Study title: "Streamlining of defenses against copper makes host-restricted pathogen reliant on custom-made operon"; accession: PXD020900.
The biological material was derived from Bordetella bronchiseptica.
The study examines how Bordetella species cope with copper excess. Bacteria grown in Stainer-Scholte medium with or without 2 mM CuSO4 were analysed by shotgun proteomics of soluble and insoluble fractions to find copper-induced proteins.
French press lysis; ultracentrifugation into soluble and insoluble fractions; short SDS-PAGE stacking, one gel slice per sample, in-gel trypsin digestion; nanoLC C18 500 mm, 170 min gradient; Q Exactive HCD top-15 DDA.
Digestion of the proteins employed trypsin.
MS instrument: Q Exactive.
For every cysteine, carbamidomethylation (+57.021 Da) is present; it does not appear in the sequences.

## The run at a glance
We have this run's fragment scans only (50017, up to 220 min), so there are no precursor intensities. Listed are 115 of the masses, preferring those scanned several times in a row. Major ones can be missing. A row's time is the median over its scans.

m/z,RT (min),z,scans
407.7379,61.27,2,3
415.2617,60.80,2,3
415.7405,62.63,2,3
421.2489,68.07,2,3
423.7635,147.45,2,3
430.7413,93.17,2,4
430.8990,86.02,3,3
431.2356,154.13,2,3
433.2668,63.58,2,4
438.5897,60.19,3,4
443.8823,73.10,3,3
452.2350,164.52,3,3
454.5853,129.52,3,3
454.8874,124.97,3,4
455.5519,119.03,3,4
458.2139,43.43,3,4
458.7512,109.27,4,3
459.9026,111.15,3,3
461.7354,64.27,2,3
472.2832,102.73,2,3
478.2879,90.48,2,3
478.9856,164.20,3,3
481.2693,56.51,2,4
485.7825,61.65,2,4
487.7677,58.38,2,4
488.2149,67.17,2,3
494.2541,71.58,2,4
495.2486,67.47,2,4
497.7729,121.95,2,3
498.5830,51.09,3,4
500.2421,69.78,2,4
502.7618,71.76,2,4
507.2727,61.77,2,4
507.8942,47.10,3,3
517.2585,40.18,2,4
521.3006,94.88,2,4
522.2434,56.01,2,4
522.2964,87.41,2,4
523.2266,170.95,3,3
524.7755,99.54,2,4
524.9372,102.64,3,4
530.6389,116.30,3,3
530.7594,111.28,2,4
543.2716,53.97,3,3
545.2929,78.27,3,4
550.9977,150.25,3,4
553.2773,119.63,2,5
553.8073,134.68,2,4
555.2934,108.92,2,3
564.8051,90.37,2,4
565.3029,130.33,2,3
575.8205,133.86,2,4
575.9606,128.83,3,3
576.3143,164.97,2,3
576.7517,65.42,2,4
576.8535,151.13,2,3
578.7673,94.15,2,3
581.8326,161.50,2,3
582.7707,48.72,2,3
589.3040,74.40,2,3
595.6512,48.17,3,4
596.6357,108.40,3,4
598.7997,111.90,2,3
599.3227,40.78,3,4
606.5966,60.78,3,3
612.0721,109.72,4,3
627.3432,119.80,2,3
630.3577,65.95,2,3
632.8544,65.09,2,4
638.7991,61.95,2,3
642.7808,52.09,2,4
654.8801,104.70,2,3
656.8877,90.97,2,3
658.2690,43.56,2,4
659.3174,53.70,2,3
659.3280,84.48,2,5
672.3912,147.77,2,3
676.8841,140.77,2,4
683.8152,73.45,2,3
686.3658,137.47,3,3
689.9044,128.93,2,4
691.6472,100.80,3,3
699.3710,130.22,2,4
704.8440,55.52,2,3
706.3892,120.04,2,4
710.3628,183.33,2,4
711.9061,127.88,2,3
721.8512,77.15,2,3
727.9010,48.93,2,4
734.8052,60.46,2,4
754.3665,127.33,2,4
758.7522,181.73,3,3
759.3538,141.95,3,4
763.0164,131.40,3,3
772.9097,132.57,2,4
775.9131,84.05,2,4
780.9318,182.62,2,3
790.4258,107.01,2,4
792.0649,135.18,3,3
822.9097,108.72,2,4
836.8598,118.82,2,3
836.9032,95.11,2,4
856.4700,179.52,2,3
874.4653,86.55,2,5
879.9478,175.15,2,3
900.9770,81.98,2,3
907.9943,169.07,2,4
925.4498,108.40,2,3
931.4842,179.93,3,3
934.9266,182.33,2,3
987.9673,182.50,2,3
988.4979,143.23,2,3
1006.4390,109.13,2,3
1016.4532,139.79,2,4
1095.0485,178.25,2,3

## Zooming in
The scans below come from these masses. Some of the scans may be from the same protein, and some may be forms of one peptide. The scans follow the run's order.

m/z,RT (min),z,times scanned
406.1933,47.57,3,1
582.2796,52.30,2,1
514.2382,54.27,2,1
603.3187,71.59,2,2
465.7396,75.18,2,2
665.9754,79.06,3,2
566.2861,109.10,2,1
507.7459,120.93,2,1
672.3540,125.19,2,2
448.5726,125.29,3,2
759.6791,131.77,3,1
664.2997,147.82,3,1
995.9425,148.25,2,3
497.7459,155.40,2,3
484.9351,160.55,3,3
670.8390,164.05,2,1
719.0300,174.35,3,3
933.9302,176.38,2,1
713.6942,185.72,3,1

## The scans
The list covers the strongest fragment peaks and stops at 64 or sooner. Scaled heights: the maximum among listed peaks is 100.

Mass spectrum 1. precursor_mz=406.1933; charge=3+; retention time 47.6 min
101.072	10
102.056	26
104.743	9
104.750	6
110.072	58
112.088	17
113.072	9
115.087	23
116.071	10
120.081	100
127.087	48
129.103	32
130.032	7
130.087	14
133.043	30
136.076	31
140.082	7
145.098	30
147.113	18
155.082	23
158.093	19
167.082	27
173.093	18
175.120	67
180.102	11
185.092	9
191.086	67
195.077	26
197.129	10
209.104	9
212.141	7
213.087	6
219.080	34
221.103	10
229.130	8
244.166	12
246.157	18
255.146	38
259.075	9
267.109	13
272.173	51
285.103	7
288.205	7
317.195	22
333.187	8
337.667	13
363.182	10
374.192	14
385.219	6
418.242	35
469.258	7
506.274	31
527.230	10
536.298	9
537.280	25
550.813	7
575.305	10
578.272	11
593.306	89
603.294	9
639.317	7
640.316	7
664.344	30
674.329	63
Peak assignments: -
Possible identities: not identified

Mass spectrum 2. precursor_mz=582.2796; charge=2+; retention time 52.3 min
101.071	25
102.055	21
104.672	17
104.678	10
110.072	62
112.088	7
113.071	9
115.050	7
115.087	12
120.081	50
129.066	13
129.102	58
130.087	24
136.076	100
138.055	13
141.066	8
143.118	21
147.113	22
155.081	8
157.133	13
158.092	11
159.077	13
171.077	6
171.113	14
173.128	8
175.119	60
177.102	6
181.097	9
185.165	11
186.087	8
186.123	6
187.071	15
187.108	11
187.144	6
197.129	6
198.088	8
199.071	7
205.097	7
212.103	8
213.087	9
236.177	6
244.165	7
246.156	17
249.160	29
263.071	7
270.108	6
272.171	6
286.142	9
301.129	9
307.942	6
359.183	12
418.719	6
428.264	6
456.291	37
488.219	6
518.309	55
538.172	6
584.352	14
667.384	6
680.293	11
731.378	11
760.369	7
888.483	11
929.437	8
Peak assignments:
101.07: immonium Q
112.09: immonium R-NH3
143.12: a(2)+
158.09: y(1)-NH3+
171.11: b(2)+
175.12: y(1)+
246.16: y(2)+
286.14: b(3)+
456.29: y(4)+
488.22: y(8)-H2O++
584.35: y(5)+
667.38: y(6)-CH4SO+
Possible identities: {"VADM[Oxidation]M[Oxidation]QPIAR": "very strong"}

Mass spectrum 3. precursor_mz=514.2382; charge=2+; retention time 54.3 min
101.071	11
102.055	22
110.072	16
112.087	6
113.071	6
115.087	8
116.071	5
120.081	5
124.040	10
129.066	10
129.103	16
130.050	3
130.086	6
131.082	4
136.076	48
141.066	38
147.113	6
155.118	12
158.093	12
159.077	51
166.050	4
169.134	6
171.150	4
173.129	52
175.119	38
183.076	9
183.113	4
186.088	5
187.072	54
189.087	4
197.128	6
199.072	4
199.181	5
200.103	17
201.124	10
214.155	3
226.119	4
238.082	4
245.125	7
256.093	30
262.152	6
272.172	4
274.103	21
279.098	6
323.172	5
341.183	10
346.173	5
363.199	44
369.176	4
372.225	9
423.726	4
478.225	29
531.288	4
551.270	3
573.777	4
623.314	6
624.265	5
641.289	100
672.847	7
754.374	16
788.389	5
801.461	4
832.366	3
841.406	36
Peak assignments:
102.06: immonium E
112.09: immonium R-NH3
136.08: immonium Y
158.09: y(1)-NH3+
159.08: a(2)+
173.13: SI-CO internal
175.12: y(1)+
183.11: SI-H2O internal
187.07: b(2)+
189.09: TS internal
201.12: SI internal
245.13: y(2)-NH3+
256.09: b(3)-H2O+
262.15: y(2)+
274.10: b(3)+
279.10: YD internal
346.17: y(3)-NH3+
363.20: y(3)+
369.18: b(4)-H2O+
478.23: y(4)+
624.27: y(5)-NH3+
641.29: y(5)+
754.37: y(6)+
841.41: y(7)+
Possible identities: {"GESIYDTSR": "very strong"}

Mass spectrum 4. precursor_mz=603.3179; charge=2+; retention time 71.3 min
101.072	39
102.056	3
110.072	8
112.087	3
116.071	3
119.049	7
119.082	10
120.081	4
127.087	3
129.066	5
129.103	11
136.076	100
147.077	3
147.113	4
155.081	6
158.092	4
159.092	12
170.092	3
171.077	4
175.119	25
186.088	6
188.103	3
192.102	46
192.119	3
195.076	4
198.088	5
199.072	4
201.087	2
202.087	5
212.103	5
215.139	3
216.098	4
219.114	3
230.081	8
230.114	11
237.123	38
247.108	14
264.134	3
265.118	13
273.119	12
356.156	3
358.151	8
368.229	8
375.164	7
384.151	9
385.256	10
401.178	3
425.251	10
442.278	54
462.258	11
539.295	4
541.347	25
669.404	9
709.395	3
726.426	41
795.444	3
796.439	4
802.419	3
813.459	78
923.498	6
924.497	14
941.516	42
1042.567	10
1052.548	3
Peak assignments:
101.07: immonium Q
112.09: immonium R-NH3
127.09: GP-CO internal
136.08: immonium Y
155.08: GP internal
158.09: y(1)-NH3+
175.12: y(1)+
186.09: GQ internal
188.10: QS-CO internal
198.09: QS-H2O internal
212.10: TQ-H2O internal
216.10: QS internal
230.11: TQ internal
237.12: a(2)+
247.11: b(2)-H2O+
265.12: b(2)+
273.12: QSG internal
368.23: y(3)-NH3+
375.16: b(3)-H2O+
385.26: y(3)+
401.18: QSGQ internal
425.25: y(4)-NH3+
442.28: y(4)+
462.26: y(9)-H2O++
541.35: y(5)+
669.40: y(6)+
709.40: y(7)-NH3+
726.43: y(7)+
795.44: y(8)-H2O+
796.44: y(8)-NH3+
813.46: y(8)+
923.50: y(9)-H2O+
924.50: y(9)-NH3+
941.52: y(9)+
1042.57: y(10)+
Possible identities: {"YTQSGQVGPLR": "very strong"}

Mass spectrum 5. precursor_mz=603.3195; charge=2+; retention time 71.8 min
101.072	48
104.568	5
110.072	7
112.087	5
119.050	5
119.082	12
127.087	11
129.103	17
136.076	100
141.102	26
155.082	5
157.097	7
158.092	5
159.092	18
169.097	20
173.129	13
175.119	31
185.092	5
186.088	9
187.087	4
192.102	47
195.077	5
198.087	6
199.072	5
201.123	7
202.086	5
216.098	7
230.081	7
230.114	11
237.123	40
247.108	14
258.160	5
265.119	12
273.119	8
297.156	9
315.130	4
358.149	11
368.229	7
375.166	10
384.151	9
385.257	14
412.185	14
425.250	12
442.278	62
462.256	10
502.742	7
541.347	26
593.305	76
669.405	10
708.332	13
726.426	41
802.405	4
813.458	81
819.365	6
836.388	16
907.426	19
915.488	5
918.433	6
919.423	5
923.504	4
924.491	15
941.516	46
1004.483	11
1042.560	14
The same precursor as scan 4. Recurring here: that scan's y(3)+, y(4)+, y(5)+, y(6)+, y(7)+, y(8)+, y(9)+ and y(10)+.
Peak assignments:
101.07: immonium Q
112.09: immonium R-NH3
127.09: GP-CO internal
129.10: VG-CO internal
136.08: immonium Y
155.08: GP internal
157.10: VG internal
158.09: y(1)-NH3+
175.12: y(1)+
186.09: GQ internal
198.09: QS-H2O internal
216.10: QS internal
230.11: TQ internal
237.12: a(2)+
247.11: b(2)-H2O+
265.12: b(2)+
273.12: QSG internal
368.23: y(3)-NH3+
375.17: b(3)-H2O+
385.26: y(3)+
425.25: y(4)-NH3+
442.28: y(4)+
462.26: y(9)-H2O++
541.35: y(5)+
669.41: y(6)+
726.43: y(7)+
813.46: y(8)+
918.43: b(9)+
923.50: y(9)-H2O+
924.49: y(9)-NH3+
941.52: y(9)+
1042.56: y(10)+
Possible identities: {"YTQSGQVGPLR": "very strong"}

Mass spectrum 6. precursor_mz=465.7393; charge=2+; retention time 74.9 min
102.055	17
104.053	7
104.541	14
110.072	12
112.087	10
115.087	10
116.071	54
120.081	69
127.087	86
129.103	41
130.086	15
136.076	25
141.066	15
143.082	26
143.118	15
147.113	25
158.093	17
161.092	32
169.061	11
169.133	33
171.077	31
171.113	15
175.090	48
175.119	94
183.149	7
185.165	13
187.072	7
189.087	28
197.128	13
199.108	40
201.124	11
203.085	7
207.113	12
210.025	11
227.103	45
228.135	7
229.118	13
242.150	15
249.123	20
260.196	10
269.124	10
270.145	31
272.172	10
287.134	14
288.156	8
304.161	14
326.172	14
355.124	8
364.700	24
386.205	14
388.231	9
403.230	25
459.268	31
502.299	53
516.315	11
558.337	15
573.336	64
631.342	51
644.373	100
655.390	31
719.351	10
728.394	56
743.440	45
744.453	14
Peak assignments:
102.06: immonium E
104.05: immonium M
112.09: immonium R-NH3
158.09: y(1)-NH3+
175.09: a(2)+
175.12: y(1)+
203.09: b(2)+
287.13: y(2)-NH3+
304.16: y(2)+
326.17: PEV internal
364.70: y(6)++
386.21: y(3)-NH3+
403.23: y(3)+
502.30: y(4)+
631.34: y(5)+
728.39: y(6)+
Possible identities: {"AMPEVVER": "very strong"}

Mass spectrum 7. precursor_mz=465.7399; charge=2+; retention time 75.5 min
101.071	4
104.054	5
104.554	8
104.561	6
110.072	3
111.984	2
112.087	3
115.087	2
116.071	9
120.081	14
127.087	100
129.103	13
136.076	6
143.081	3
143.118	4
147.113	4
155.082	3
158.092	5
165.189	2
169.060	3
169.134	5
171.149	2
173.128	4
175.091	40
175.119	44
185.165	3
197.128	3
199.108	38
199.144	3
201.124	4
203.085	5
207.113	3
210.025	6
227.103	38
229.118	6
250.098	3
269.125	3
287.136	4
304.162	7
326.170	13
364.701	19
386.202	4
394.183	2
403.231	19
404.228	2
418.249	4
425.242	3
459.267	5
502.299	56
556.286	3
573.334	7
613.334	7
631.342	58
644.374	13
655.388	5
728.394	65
The same precursor as scan 6. Recurring here: scan 6's b(2)+, y(1)+, y(2)+, y(3)+, y(4)+, y(5)+, y(6)+ and y(6)++.
Peak assignments:
104.05: immonium M
112.09: immonium R-NH3
158.09: y(1)-NH3+
171.15: VV-CO internal
175.09: a(2)+
175.12: y(1)+
199.11: PE-CO internal
199.14: VV internal
201.12: EV-CO internal
203.09: b(2)+
227.10: PE internal
229.12: EV internal
287.14: y(2)-NH3+
304.16: y(2)+
326.17: PEV internal
364.70: y(6)++
386.20: y(3)-NH3+
403.23: y(3)+
425.24: PEVV internal
502.30: y(4)+
613.33: y(5)-H2O+
631.34: y(5)+
728.39: y(6)+
Possible identities: {"AMPEVVER": "very strong"}

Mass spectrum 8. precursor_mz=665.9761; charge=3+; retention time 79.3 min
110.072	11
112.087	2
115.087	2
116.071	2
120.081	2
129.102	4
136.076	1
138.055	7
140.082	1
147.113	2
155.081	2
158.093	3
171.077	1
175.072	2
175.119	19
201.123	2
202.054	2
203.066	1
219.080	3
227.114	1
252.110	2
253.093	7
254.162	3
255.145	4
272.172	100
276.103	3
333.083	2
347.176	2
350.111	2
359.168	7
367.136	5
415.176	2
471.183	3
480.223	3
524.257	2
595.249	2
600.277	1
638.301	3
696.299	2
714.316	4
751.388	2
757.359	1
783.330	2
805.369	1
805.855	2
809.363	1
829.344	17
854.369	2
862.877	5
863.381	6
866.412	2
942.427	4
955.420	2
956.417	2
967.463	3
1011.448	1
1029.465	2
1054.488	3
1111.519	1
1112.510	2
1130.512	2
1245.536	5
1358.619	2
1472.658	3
Peak assignments:
110.07: immonium H
112.09: immonium R-NH3
155.08: PG internal
158.09: y(1)-NH3+
175.07: a(2)+
175.12: y(1)+
201.12: LS internal
203.07: b(2)+
252.11: NH internal
253.09: HD internal
254.16: y(2)-H2O+
255.15: y(2)-NH3+
272.17: y(2)+
359.17: b(3)+
367.14: NHD internal
415.18: b(8)++
471.18: PGSND internal
480.22: DLNH internal
524.26: y(4)+
600.28: b(6)+
638.30: y(5)+
714.32: b(7)+
751.39: y(6)+
805.37: b(15)++
829.34: b(8)+
854.37: b(16)-NH3++
862.88: b(16)++
863.38: b(16)++ 13C
866.41: y(7)+
942.43: b(9)+
967.46: y(8)+
1011.45: b(10)-H2O+
1029.47: b(10)+
1054.49: y(9)+
1130.51: b(11)+
1245.54: b(12)+
1358.62: b(13)+
1472.66: b(14)+
Possible identities: {"DSRPGSNDLSTDLNHDPR": "very strong"}

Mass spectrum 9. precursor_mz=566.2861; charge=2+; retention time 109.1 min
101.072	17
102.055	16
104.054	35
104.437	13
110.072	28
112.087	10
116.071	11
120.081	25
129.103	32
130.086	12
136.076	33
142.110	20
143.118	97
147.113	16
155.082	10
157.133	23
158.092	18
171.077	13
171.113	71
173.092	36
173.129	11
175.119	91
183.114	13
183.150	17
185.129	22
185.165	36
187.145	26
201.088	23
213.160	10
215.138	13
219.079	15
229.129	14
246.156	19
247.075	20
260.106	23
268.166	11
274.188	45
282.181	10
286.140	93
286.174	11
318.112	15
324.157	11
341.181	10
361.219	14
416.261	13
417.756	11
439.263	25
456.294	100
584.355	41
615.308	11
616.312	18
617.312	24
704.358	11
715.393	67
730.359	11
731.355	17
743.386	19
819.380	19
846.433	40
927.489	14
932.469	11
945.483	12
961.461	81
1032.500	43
Compared with scan 2, this peptide measures about 31.99 Da lighter. Shared peaks include that scan's b(2)+, b(3)+, y(1)+, y(2)+, y(4)+ and y(5)+.
Peak assignments:
101.07: immonium Q
104.05: immonium M
112.09: immonium R-NH3
143.12: a(2)+
157.13: IA-CO internal
158.09: y(1)-NH3+
171.11: b(2)+
175.12: y(1)+
185.13: IA internal
219.08: DM-CO internal
229.13: y(2)-NH3+
246.16: y(2)+
247.08: DM internal
260.11: MQ internal
282.18: PIA internal
286.14: b(3)+
318.11: ADM internal
439.26: y(4)-NH3+
456.29: y(4)+
584.36: y(5)+
715.39: y(6)+
846.43: y(7)+
961.46: y(8)+
1032.50: y(9)+
Possible identities: {"VADMMQPIAR": "very strong"}

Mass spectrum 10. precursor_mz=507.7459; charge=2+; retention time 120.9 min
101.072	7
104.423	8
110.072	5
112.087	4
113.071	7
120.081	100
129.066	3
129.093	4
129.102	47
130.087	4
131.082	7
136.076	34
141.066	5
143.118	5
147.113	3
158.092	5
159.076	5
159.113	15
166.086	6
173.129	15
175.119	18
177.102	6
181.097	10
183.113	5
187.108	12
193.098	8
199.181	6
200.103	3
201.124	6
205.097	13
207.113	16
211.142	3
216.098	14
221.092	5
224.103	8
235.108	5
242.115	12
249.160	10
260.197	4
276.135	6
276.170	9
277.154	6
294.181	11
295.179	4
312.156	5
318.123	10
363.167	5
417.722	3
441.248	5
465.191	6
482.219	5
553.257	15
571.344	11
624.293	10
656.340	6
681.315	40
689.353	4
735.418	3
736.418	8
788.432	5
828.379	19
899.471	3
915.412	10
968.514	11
Peak assignments:
112.09: immonium R-NH3
120.08: immonium F
158.09: y(1)-NH3+
159.11: a(2)+
175.12: y(1)+
187.11: b(2)+
200.10: GAA internal
276.14: FGA internal
318.12: y(2)-NH3+
363.17: SFGA internal
465.19: y(3)-NH3+
482.22: y(3)+
553.26: y(4)+
624.29: y(5)+
681.32: y(6)+
828.38: y(7)+
915.41: y(8)+
Possible identities: {"VSFGAAFCR": "very strong"}

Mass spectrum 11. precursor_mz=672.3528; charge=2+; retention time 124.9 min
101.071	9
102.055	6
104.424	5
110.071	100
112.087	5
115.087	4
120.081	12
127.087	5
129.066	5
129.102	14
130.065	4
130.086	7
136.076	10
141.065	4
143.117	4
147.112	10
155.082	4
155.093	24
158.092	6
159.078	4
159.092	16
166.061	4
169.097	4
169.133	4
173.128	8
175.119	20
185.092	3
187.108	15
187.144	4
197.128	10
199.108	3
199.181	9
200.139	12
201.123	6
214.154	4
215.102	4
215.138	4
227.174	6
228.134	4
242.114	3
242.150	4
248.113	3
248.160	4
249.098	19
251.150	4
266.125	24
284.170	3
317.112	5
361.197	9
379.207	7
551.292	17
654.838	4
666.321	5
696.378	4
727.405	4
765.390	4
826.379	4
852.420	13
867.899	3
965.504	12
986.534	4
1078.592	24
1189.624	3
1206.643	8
Peak assignments:
101.07: immonium Q
110.07: immonium H
112.09: immonium R-NH3
120.08: immonium F
158.09: y(1)-NH3+
169.10: SV-H2O internal
173.13: LS-CO internal
175.12: y(1)+
187.11: SV internal
199.18: LL-CO internal
201.12: LS internal
214.15: QL-CO internal
215.10: VD internal
227.17: LL internal
242.15: QL internal
248.11: b(2)-H2O+
249.10: b(2)-NH3+
266.13: b(2)+
361.20: b(3)-H2O+
379.21: b(3)+
551.29: y(4)+
666.32: y(5)+
765.39: y(6)+
852.42: y(7)+
965.50: y(8)+
1078.59: y(9)+
1189.62: y(10)-NH3+
1206.64: y(10)+
Possible identities: {"HQLLSVDQFTR": "strong"}

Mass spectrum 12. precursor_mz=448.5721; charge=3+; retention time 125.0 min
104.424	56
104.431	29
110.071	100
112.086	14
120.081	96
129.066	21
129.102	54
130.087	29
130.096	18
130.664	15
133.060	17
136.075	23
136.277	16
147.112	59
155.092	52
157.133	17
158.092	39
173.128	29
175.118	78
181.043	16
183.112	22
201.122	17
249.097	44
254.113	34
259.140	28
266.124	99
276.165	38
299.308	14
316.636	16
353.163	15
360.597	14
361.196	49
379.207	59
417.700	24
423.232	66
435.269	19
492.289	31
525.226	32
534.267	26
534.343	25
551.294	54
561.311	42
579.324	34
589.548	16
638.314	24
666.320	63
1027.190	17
The same neutral mass as scan 11, at another charge and at about the same time. Shared peaks include scan 11's b(2)+, b(3)+, y(1)+, y(4)+ and y(5)+.
Peak assignments:
110.07: immonium H
112.09: immonium R-NH3
120.08: immonium F
158.09: y(1)-NH3+
173.13: LS-CO internal
175.12: y(1)+
183.11: LS-H2O internal
201.12: LS internal
249.10: b(2)-NH3+
259.14: y(2)-NH3+
266.12: b(2)+
276.17: y(2)+
361.20: b(3)-H2O+
379.21: b(3)+
423.23: y(3)+
492.29: b(4)+
534.27: y(4)-NH3+
551.29: y(4)+
561.31: b(5)-H2O+
579.32: b(5)+
666.32: y(5)+
Possible identities: {"HQLLSVDQFTR": "very strong"}

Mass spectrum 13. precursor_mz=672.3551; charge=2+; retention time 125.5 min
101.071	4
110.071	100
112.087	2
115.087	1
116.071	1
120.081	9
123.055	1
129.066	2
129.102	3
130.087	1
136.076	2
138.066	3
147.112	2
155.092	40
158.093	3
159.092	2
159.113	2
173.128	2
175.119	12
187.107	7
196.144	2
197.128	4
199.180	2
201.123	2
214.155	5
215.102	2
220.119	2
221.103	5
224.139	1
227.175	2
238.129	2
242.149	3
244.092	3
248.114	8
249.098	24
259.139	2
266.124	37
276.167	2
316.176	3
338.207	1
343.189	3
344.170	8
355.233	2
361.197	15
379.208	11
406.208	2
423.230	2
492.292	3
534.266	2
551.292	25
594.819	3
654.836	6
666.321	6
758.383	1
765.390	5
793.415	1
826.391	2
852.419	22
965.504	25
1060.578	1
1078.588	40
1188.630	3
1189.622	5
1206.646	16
Same neutral mass as scan 12, at another charge and at about the same time. The peaks in common include scan 12's b(2)+, b(3)+, b(4)+, y(1)+, y(2)+, y(3)+, y(4)+ and y(5)+.
Peak assignments:
101.07: immonium Q
110.07: immonium H
112.09: immonium R-NH3
120.08: immonium F
158.09: y(1)-NH3+
159.11: SV-CO internal
173.13: LS-CO internal
175.12: y(1)+
187.11: SV internal
199.18: LL-CO internal
201.12: LS internal
214.16: QL-CO internal
215.10: VD internal
227.18: LL internal
238.13: a(2)+
242.15: QL internal
244.09: DQ internal
248.11: b(2)-H2O+
249.10: b(2)-NH3+
259.14: y(2)-NH3+
266.12: b(2)+
276.17: y(2)+
355.23: QLL internal
361.20: b(3)-H2O+
379.21: b(3)+
406.21: y(3)-NH3+
423.23: y(3)+
492.29: b(4)+
534.27: y(4)-NH3+
551.29: y(4)+
594.82: y(10)-H2O++
666.32: y(5)+
765.39: y(6)+
793.42: b(7)+
852.42: y(7)+
965.50: y(8)+
1060.58: y(9)-H2O+
1078.59: y(9)+
1188.63: y(10)-H2O+
1189.62: y(10)-NH3+
1206.65: y(10)+
Possible identities: {"HQLLSVDQFTR": "very strong"}

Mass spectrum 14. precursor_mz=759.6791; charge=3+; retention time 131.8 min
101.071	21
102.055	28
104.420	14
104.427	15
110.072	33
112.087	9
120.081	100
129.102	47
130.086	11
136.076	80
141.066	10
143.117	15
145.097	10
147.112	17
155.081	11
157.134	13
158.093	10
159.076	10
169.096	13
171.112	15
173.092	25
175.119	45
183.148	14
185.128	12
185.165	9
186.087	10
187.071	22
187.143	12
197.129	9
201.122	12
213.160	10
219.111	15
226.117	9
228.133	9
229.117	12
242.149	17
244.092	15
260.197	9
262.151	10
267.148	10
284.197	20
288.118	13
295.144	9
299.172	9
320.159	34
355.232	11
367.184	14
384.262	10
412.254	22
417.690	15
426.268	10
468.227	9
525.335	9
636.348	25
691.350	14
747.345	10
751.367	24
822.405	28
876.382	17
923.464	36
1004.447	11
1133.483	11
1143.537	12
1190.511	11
Peak assignments:
101.07: immonium Q
102.06: a(1)+
112.09: immonium R-NH3
120.08: immonium F
136.08: immonium Y
145.10: TA-CO internal
155.08: TA-H2O internal
158.09: y(1)-NH3+
159.08: GE-CO internal
173.09: TA internal
175.12: y(1)+
186.09: AN internal
187.07: GE internal
219.11: FA internal
228.13: QV internal
244.09: NE internal
262.15: y(2)+
288.12: TAD internal
367.18: y(6)-H2O++
636.35: y(5)+
747.35: b(6)+
751.37: y(6)+
822.41: y(7)+
876.38: b(7)+
923.46: y(8)+
1004.45: b(9)+
1133.48: b(10)+
1143.54: y(10)+
1190.51: b(11)+
Possible identities: {"ERFANEEAGEGYTADFQVSR as its M+1 isotope": "very strong"}

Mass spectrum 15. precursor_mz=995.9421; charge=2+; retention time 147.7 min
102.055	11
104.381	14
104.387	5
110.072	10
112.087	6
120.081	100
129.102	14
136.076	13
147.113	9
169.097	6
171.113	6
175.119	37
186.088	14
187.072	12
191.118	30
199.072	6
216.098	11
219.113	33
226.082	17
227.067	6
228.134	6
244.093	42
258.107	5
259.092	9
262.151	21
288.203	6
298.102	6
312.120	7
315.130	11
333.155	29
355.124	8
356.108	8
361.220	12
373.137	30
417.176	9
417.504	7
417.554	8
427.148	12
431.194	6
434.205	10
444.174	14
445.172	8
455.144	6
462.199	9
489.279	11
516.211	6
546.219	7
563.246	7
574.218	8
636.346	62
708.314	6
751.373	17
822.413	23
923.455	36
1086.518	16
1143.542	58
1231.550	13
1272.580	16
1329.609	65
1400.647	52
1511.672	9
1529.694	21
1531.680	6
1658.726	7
Peak assignments:
102.06: immonium E
112.09: immonium R-NH3
120.08: immonium F
136.08: immonium Y
175.12: y(1)+
186.09: AN internal
187.07: GE internal
191.12: a(2)+
216.10: NE-CO internal
219.11: b(2)+
226.08: NE-H2O internal
228.13: QV internal
244.09: NE internal
258.11: EAG internal
259.09: EE internal
262.15: y(2)+
315.13: ANE internal
333.16: b(3)+
355.12: NEE-H2O internal
361.22: y(3)+
373.14: NEE internal
434.21: a(4)+
444.17: ANEE internal
445.17: b(4)-NH3+
462.20: b(4)+
489.28: y(4)+
574.22: b(5)-NH3+
636.35: y(5)+
751.37: y(6)+
822.41: y(7)+
923.46: y(8)+
1086.52: y(9)+
1143.54: y(10)+
1272.58: y(11)+
1329.61: y(12)+
1400.65: y(13)+
1511.67: y(14)-H2O+
1529.69: y(14)+
1658.73: y(15)+
Possible identities: {"FANEEAGEGYTADFQVSR": "very strong"}

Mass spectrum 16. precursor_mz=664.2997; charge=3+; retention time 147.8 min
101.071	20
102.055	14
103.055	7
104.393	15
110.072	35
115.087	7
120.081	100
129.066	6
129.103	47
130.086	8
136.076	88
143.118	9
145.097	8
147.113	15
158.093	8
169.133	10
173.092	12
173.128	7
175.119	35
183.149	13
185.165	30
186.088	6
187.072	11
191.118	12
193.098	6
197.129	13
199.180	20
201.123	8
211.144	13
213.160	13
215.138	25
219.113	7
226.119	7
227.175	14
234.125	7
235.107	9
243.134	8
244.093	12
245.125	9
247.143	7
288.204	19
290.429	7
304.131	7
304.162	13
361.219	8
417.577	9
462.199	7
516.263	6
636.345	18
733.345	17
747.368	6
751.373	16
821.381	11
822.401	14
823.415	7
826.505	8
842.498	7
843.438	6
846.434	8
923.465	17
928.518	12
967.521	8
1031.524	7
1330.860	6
Same neutral mass as scan 15, in a different charge state and at about the same time. Recurring here: scan 15's b(2)+, b(4)+, y(1)+, y(3)+, y(5)+, y(6)+, y(7)+ and y(8)+.
Peak assignments:
101.07: immonium Q
102.06: immonium E
120.08: immonium F
136.08: immonium Y
158.09: y(1)-NH3+
175.12: y(1)+
191.12: a(2)+
219.11: b(2)+
244.09: GEG internal
245.13: y(2)-NH3+
361.22: y(3)+
462.20: b(4)+
636.35: y(5)+
751.37: y(6)+
822.40: y(7)+
923.47: y(8)+
Possible identities: {"FANEEAGEGYTADFQVSR": "strong"}

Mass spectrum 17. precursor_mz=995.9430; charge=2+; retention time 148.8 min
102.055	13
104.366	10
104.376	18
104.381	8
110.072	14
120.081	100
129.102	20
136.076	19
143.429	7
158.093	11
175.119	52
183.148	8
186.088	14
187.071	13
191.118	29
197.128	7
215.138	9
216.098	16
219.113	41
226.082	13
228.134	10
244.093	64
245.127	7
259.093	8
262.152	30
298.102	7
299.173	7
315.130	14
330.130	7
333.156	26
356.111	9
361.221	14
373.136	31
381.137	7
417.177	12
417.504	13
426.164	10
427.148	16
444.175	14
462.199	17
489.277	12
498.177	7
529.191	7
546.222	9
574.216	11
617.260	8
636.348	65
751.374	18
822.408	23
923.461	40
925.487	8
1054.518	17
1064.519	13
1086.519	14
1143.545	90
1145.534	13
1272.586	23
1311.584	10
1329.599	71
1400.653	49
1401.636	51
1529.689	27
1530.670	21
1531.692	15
The same precursor as scan 15. The peaks in common include scan 15's y(7)+, y(8)+, y(9)+, y(10)+, y(11)+, y(12)+, y(13)+ and y(14)+.
Peak assignments:
102.06: immonium E
120.08: immonium F
136.08: immonium Y
158.09: y(1)-NH3+
175.12: y(1)+
186.09: AN internal
187.07: GE internal
191.12: a(2)+
216.10: NE-CO internal
219.11: b(2)+
226.08: NE-H2O internal
228.13: QV internal
244.09: NE internal
245.13: y(2)-NH3+
259.09: EE internal
262.15: y(2)+
315.13: ANE internal
330.13: EEA internal
333.16: b(3)+
361.22: y(3)+
373.14: NEE internal
444.18: ANEE internal
462.20: b(4)+
489.28: y(4)+
574.22: b(5)-NH3+
636.35: y(5)+
751.37: y(6)+
822.41: y(7)+
923.46: y(8)+
1086.52: y(9)+
1143.55: y(10)+
1272.59: y(11)+
1329.60: y(12)+
1400.65: y(13)+
1529.69: y(14)+
Possible identities: {"FANEEAGEGYTADFQVSR": "very strong"}

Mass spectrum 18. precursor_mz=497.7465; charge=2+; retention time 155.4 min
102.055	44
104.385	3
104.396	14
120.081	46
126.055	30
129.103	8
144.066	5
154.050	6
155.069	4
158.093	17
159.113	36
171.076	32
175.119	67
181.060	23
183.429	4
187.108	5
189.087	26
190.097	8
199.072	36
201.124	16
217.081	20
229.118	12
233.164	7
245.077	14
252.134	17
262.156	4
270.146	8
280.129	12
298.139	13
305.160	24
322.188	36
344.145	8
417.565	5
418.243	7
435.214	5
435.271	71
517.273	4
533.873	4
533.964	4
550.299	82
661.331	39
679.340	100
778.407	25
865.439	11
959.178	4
Peak assignments:
102.06: a(1)+
120.08: immonium F
158.09: y(1)-NH3+
159.11: SV-CO internal
175.12: y(1)+
187.11: SV internal
189.09: a(2)+
199.07: b(2)-H2O+
201.12: VE-CO internal
217.08: b(2)+
229.12: VE internal
245.08: ED internal
298.14: b(3)-H2O+
305.16: y(2)-NH3+
322.19: y(2)+
344.15: VED internal
418.24: y(3)-NH3+
435.27: y(3)+
550.30: y(4)+
661.33: y(5)-H2O+
679.34: y(5)+
778.41: y(6)+
865.44: y(7)+
Possible identities: {"ESVEDLFR": "very strong"}

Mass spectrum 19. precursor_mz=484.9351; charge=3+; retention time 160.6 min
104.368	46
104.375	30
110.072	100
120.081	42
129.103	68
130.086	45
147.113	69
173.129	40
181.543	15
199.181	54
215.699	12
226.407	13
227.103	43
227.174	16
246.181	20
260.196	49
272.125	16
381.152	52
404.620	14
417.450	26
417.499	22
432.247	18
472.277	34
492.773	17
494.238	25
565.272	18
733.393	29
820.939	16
Peak assignments:
110.07: immonium H
129.10: y(1)-H2O+
130.09: y(1)-NH3+
147.11: y(1)+
199.18: a(2)+
227.17: b(2)+
260.20: y(2)+
272.13: VGD internal
381.15: DGAH internal
432.25: y(4)+
733.39: y(7)+
Possible identities: {"LLDGAHIAMVGDLK": "strong"}

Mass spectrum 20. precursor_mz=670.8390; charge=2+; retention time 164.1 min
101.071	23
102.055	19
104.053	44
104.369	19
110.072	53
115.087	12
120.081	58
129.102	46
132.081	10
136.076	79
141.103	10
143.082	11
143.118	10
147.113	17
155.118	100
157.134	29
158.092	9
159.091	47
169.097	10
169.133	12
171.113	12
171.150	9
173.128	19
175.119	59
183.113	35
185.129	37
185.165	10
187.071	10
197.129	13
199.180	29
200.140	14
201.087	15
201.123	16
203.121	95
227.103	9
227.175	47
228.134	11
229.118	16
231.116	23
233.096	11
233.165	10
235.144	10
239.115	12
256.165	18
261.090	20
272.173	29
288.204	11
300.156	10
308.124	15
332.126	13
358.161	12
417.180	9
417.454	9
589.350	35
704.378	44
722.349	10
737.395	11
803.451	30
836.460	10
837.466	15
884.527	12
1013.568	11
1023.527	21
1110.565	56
Peak assignments:
104.05: immonium M
136.08: immonium Y
158.09: y(1)-NH3+
175.12: y(1)+
203.12: a(2)+
231.12: b(2)+
288.20: y(2)+
308.12: SGY internal
417.18: VDAM internal
589.35: y(5)+
704.38: y(6)+
803.45: y(7)+
1023.53: y(9)+
1110.57: y(10)+
Possible identities: {"VMSGYVDAMVIR": "very strong"}

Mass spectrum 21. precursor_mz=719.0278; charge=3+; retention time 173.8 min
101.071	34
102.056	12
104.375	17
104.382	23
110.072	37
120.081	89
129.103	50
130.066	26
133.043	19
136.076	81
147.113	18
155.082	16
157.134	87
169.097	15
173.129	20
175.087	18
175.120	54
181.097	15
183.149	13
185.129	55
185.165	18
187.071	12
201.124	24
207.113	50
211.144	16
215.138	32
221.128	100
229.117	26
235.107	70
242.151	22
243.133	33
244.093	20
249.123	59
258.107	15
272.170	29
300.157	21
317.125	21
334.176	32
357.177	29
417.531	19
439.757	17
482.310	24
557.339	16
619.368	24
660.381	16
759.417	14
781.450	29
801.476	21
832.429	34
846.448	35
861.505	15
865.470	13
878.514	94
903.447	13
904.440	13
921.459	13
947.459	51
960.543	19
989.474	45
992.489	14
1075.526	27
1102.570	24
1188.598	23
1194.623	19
Peak assignments:
110.07: immonium H
133.04: immonium C(cam)
136.08: immonium Y
157.13: a(2)+
175.12: y(1)+
185.13: b(2)+
272.17: y(2)+
300.16: IDA internal
482.31: y(4)+
619.37: y(5)+
801.48: y(7)-CH4SO+
865.47: y(7)+
1194.62: y(10)+
Possible identities: {"AIIDAYCGPDTIVM[Oxidation]HPLPR": "strong"}

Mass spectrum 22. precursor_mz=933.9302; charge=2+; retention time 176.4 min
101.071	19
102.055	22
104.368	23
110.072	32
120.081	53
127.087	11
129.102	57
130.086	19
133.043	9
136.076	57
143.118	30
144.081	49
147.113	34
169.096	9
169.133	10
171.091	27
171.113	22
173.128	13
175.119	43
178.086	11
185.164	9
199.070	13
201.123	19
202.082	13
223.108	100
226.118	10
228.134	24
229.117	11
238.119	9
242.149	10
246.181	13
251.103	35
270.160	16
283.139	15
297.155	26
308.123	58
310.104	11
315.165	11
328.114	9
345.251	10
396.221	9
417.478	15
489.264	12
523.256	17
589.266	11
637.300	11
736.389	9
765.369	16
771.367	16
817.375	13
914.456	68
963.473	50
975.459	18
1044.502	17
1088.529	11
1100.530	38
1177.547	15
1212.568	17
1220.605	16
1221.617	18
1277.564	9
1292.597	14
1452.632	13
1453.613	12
Peak assignments:
120.08: immonium F
129.10: y(1)-H2O+
130.09: y(1)-NH3+
133.04: immonium C(cam)
143.12: a(2)+
147.11: y(1)+
171.11: b(2)+
201.12: y(2)-NH3+
202.08: GGS internal
228.13: b(3)+
297.16: b(4)-H2O+
315.17: b(4)+
396.22: b(5)-H2O+
523.26: y(5)+
771.37: y(7)+
975.46: y(9)+
1177.55: y(11)+
1292.60: y(12)+
1452.63: y(13)+
Possible identities: {"LGGSVCDTTGFTFSSMAK as its M+1 isotope": "very strong"}

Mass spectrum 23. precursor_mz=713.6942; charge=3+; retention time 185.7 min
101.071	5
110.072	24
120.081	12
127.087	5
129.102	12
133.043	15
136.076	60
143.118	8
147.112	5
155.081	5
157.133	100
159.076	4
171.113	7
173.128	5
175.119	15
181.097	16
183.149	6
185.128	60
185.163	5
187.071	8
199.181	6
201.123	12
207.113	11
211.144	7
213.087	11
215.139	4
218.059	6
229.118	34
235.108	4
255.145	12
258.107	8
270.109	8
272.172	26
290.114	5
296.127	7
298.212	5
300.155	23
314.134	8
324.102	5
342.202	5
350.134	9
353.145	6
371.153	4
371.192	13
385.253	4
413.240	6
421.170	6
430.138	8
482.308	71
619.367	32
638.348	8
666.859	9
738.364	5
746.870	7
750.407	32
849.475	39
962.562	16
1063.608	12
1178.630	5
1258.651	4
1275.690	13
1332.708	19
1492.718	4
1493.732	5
Against scan 21, the neutral mass is about 16.00 Da lighter. Recurring here: that scan's b(2)+, y(1)+, y(2)+, y(4)+ and y(5)+. Moved by the same mass: scan 21's y(7)+ to 849.48, y(10)+ to 1178.63.
Peak assignments:
110.07: immonium H
127.09: GP-CO internal
133.04: immonium C(cam)
136.08: immonium Y
155.08: GP internal
157.13: a(2)+
159.08: DA-CO internal
175.12: y(1)+
183.15: PL-CO internal
185.13: b(2)+
187.07: DA internal
201.12: ID-CO internal
207.11: AY-CO internal
211.14: PL internal
213.09: PD internal
215.14: TI internal
218.06: CG internal
229.12: ID internal
235.11: AY internal
255.15: y(2)-NH3+
270.11: GPD internal
272.17: y(2)+
298.21: b(3)+
300.16: IDA internal
314.13: PDT internal
324.10: YC internal
342.20: IID internal
350.13: DAY internal
371.15: GPDT internal
385.25: y(3)+
413.24: b(4)+
430.14: CGPD internal
482.31: y(4)+
619.37: y(5)+
638.35: y(11)++
666.86: y(12)++
738.36: y(13)-NH3++
746.87: y(13)++
750.41: y(6)+
849.48: y(7)+
962.56: y(8)+
1063.61: y(9)+
1178.63: y(10)+
1258.65: y(11)-NH3+
1275.69: y(11)+
1332.71: y(12)+
Possible identities: {"AIIDAYCGPDTIVMHPLPR": "very strong"}

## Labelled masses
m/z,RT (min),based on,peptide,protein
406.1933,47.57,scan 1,not assigned,-
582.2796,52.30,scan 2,VADM[Oxidation]M[Oxidation]QPIAR,Aspartate carbamoyltransferase (A0ABR4RD14)
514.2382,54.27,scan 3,GESIYDTSR,Aspartate carbamoyltransferase (A0ABR4RD14)
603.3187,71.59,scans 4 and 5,YTQSGQVGPLR,Aspartate carbamoyltransferase (A0ABR4RD14)
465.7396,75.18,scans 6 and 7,AMPEVVER,Aspartate carbamoyltransferase (A0ABR4RD14)
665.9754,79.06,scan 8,DSRPGSNDLSTDLNHDPR,Aspartate carbamoyltransferase (A0ABR4RD14)
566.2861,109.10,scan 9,VADMMQPIAR,Aspartate carbamoyltransferase (A0ABR4RD14)
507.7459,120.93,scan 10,VSFGAAFCR,Aspartate carbamoyltransferase (A0ABR4RD14)
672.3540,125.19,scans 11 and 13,HQLLSVDQFTR,Aspartate carbamoyltransferase (A0ABR4RD14)
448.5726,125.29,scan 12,HQLLSVDQFTR,Aspartate carbamoyltransferase (A0ABR4RD14)
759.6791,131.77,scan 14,ERFANEEAGEGYTADFQVSR as its M+1 isotope,Aspartate carbamoyltransferase (A0ABR4RD14)
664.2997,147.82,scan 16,FANEEAGEGYTADFQVSR,Aspartate carbamoyltransferase (A0ABR4RD14)
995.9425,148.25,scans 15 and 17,FANEEAGEGYTADFQVSR,Aspartate carbamoyltransferase (A0ABR4RD14)
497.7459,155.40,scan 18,ESVEDLFR,Aspartate carbamoyltransferase (A0ABR4RD14)
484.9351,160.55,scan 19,LLDGAHIAMVGDLK,Aspartate carbamoyltransferase (A0ABR4RD14)
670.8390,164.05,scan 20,VMSGYVDAMVIR,Aspartate carbamoyltransferase (A0ABR4RD14)
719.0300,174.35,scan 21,AIIDAYCGPDTIVM[Oxidation]HPLPR,Aspartate carbamoyltransferase (A0ABR4RD14)
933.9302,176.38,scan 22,LGGSVCDTTGFTFSSMAK as its M+1 isotope,Aspartate carbamoyltransferase (A0ABR4RD14)
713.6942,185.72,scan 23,AIIDAYCGPDTIVMHPLPR,Aspartate carbamoyltransferase (A0ABR4RD14)

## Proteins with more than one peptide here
- Scans 2, 3, 4, 5, 6, 7, 8, 9, 10, 11, 12, 13, 14, 15, 16, 17, 18, 19, 20, 21, 22 and 23: 14 peptides of Aspartate carbamoyltransferase (pyrB_1, A0ABR4RD14). These scans cover residues 62-69, 84-94, 103-131, 157-204, 253-266 and 335-391 of its 445 residues.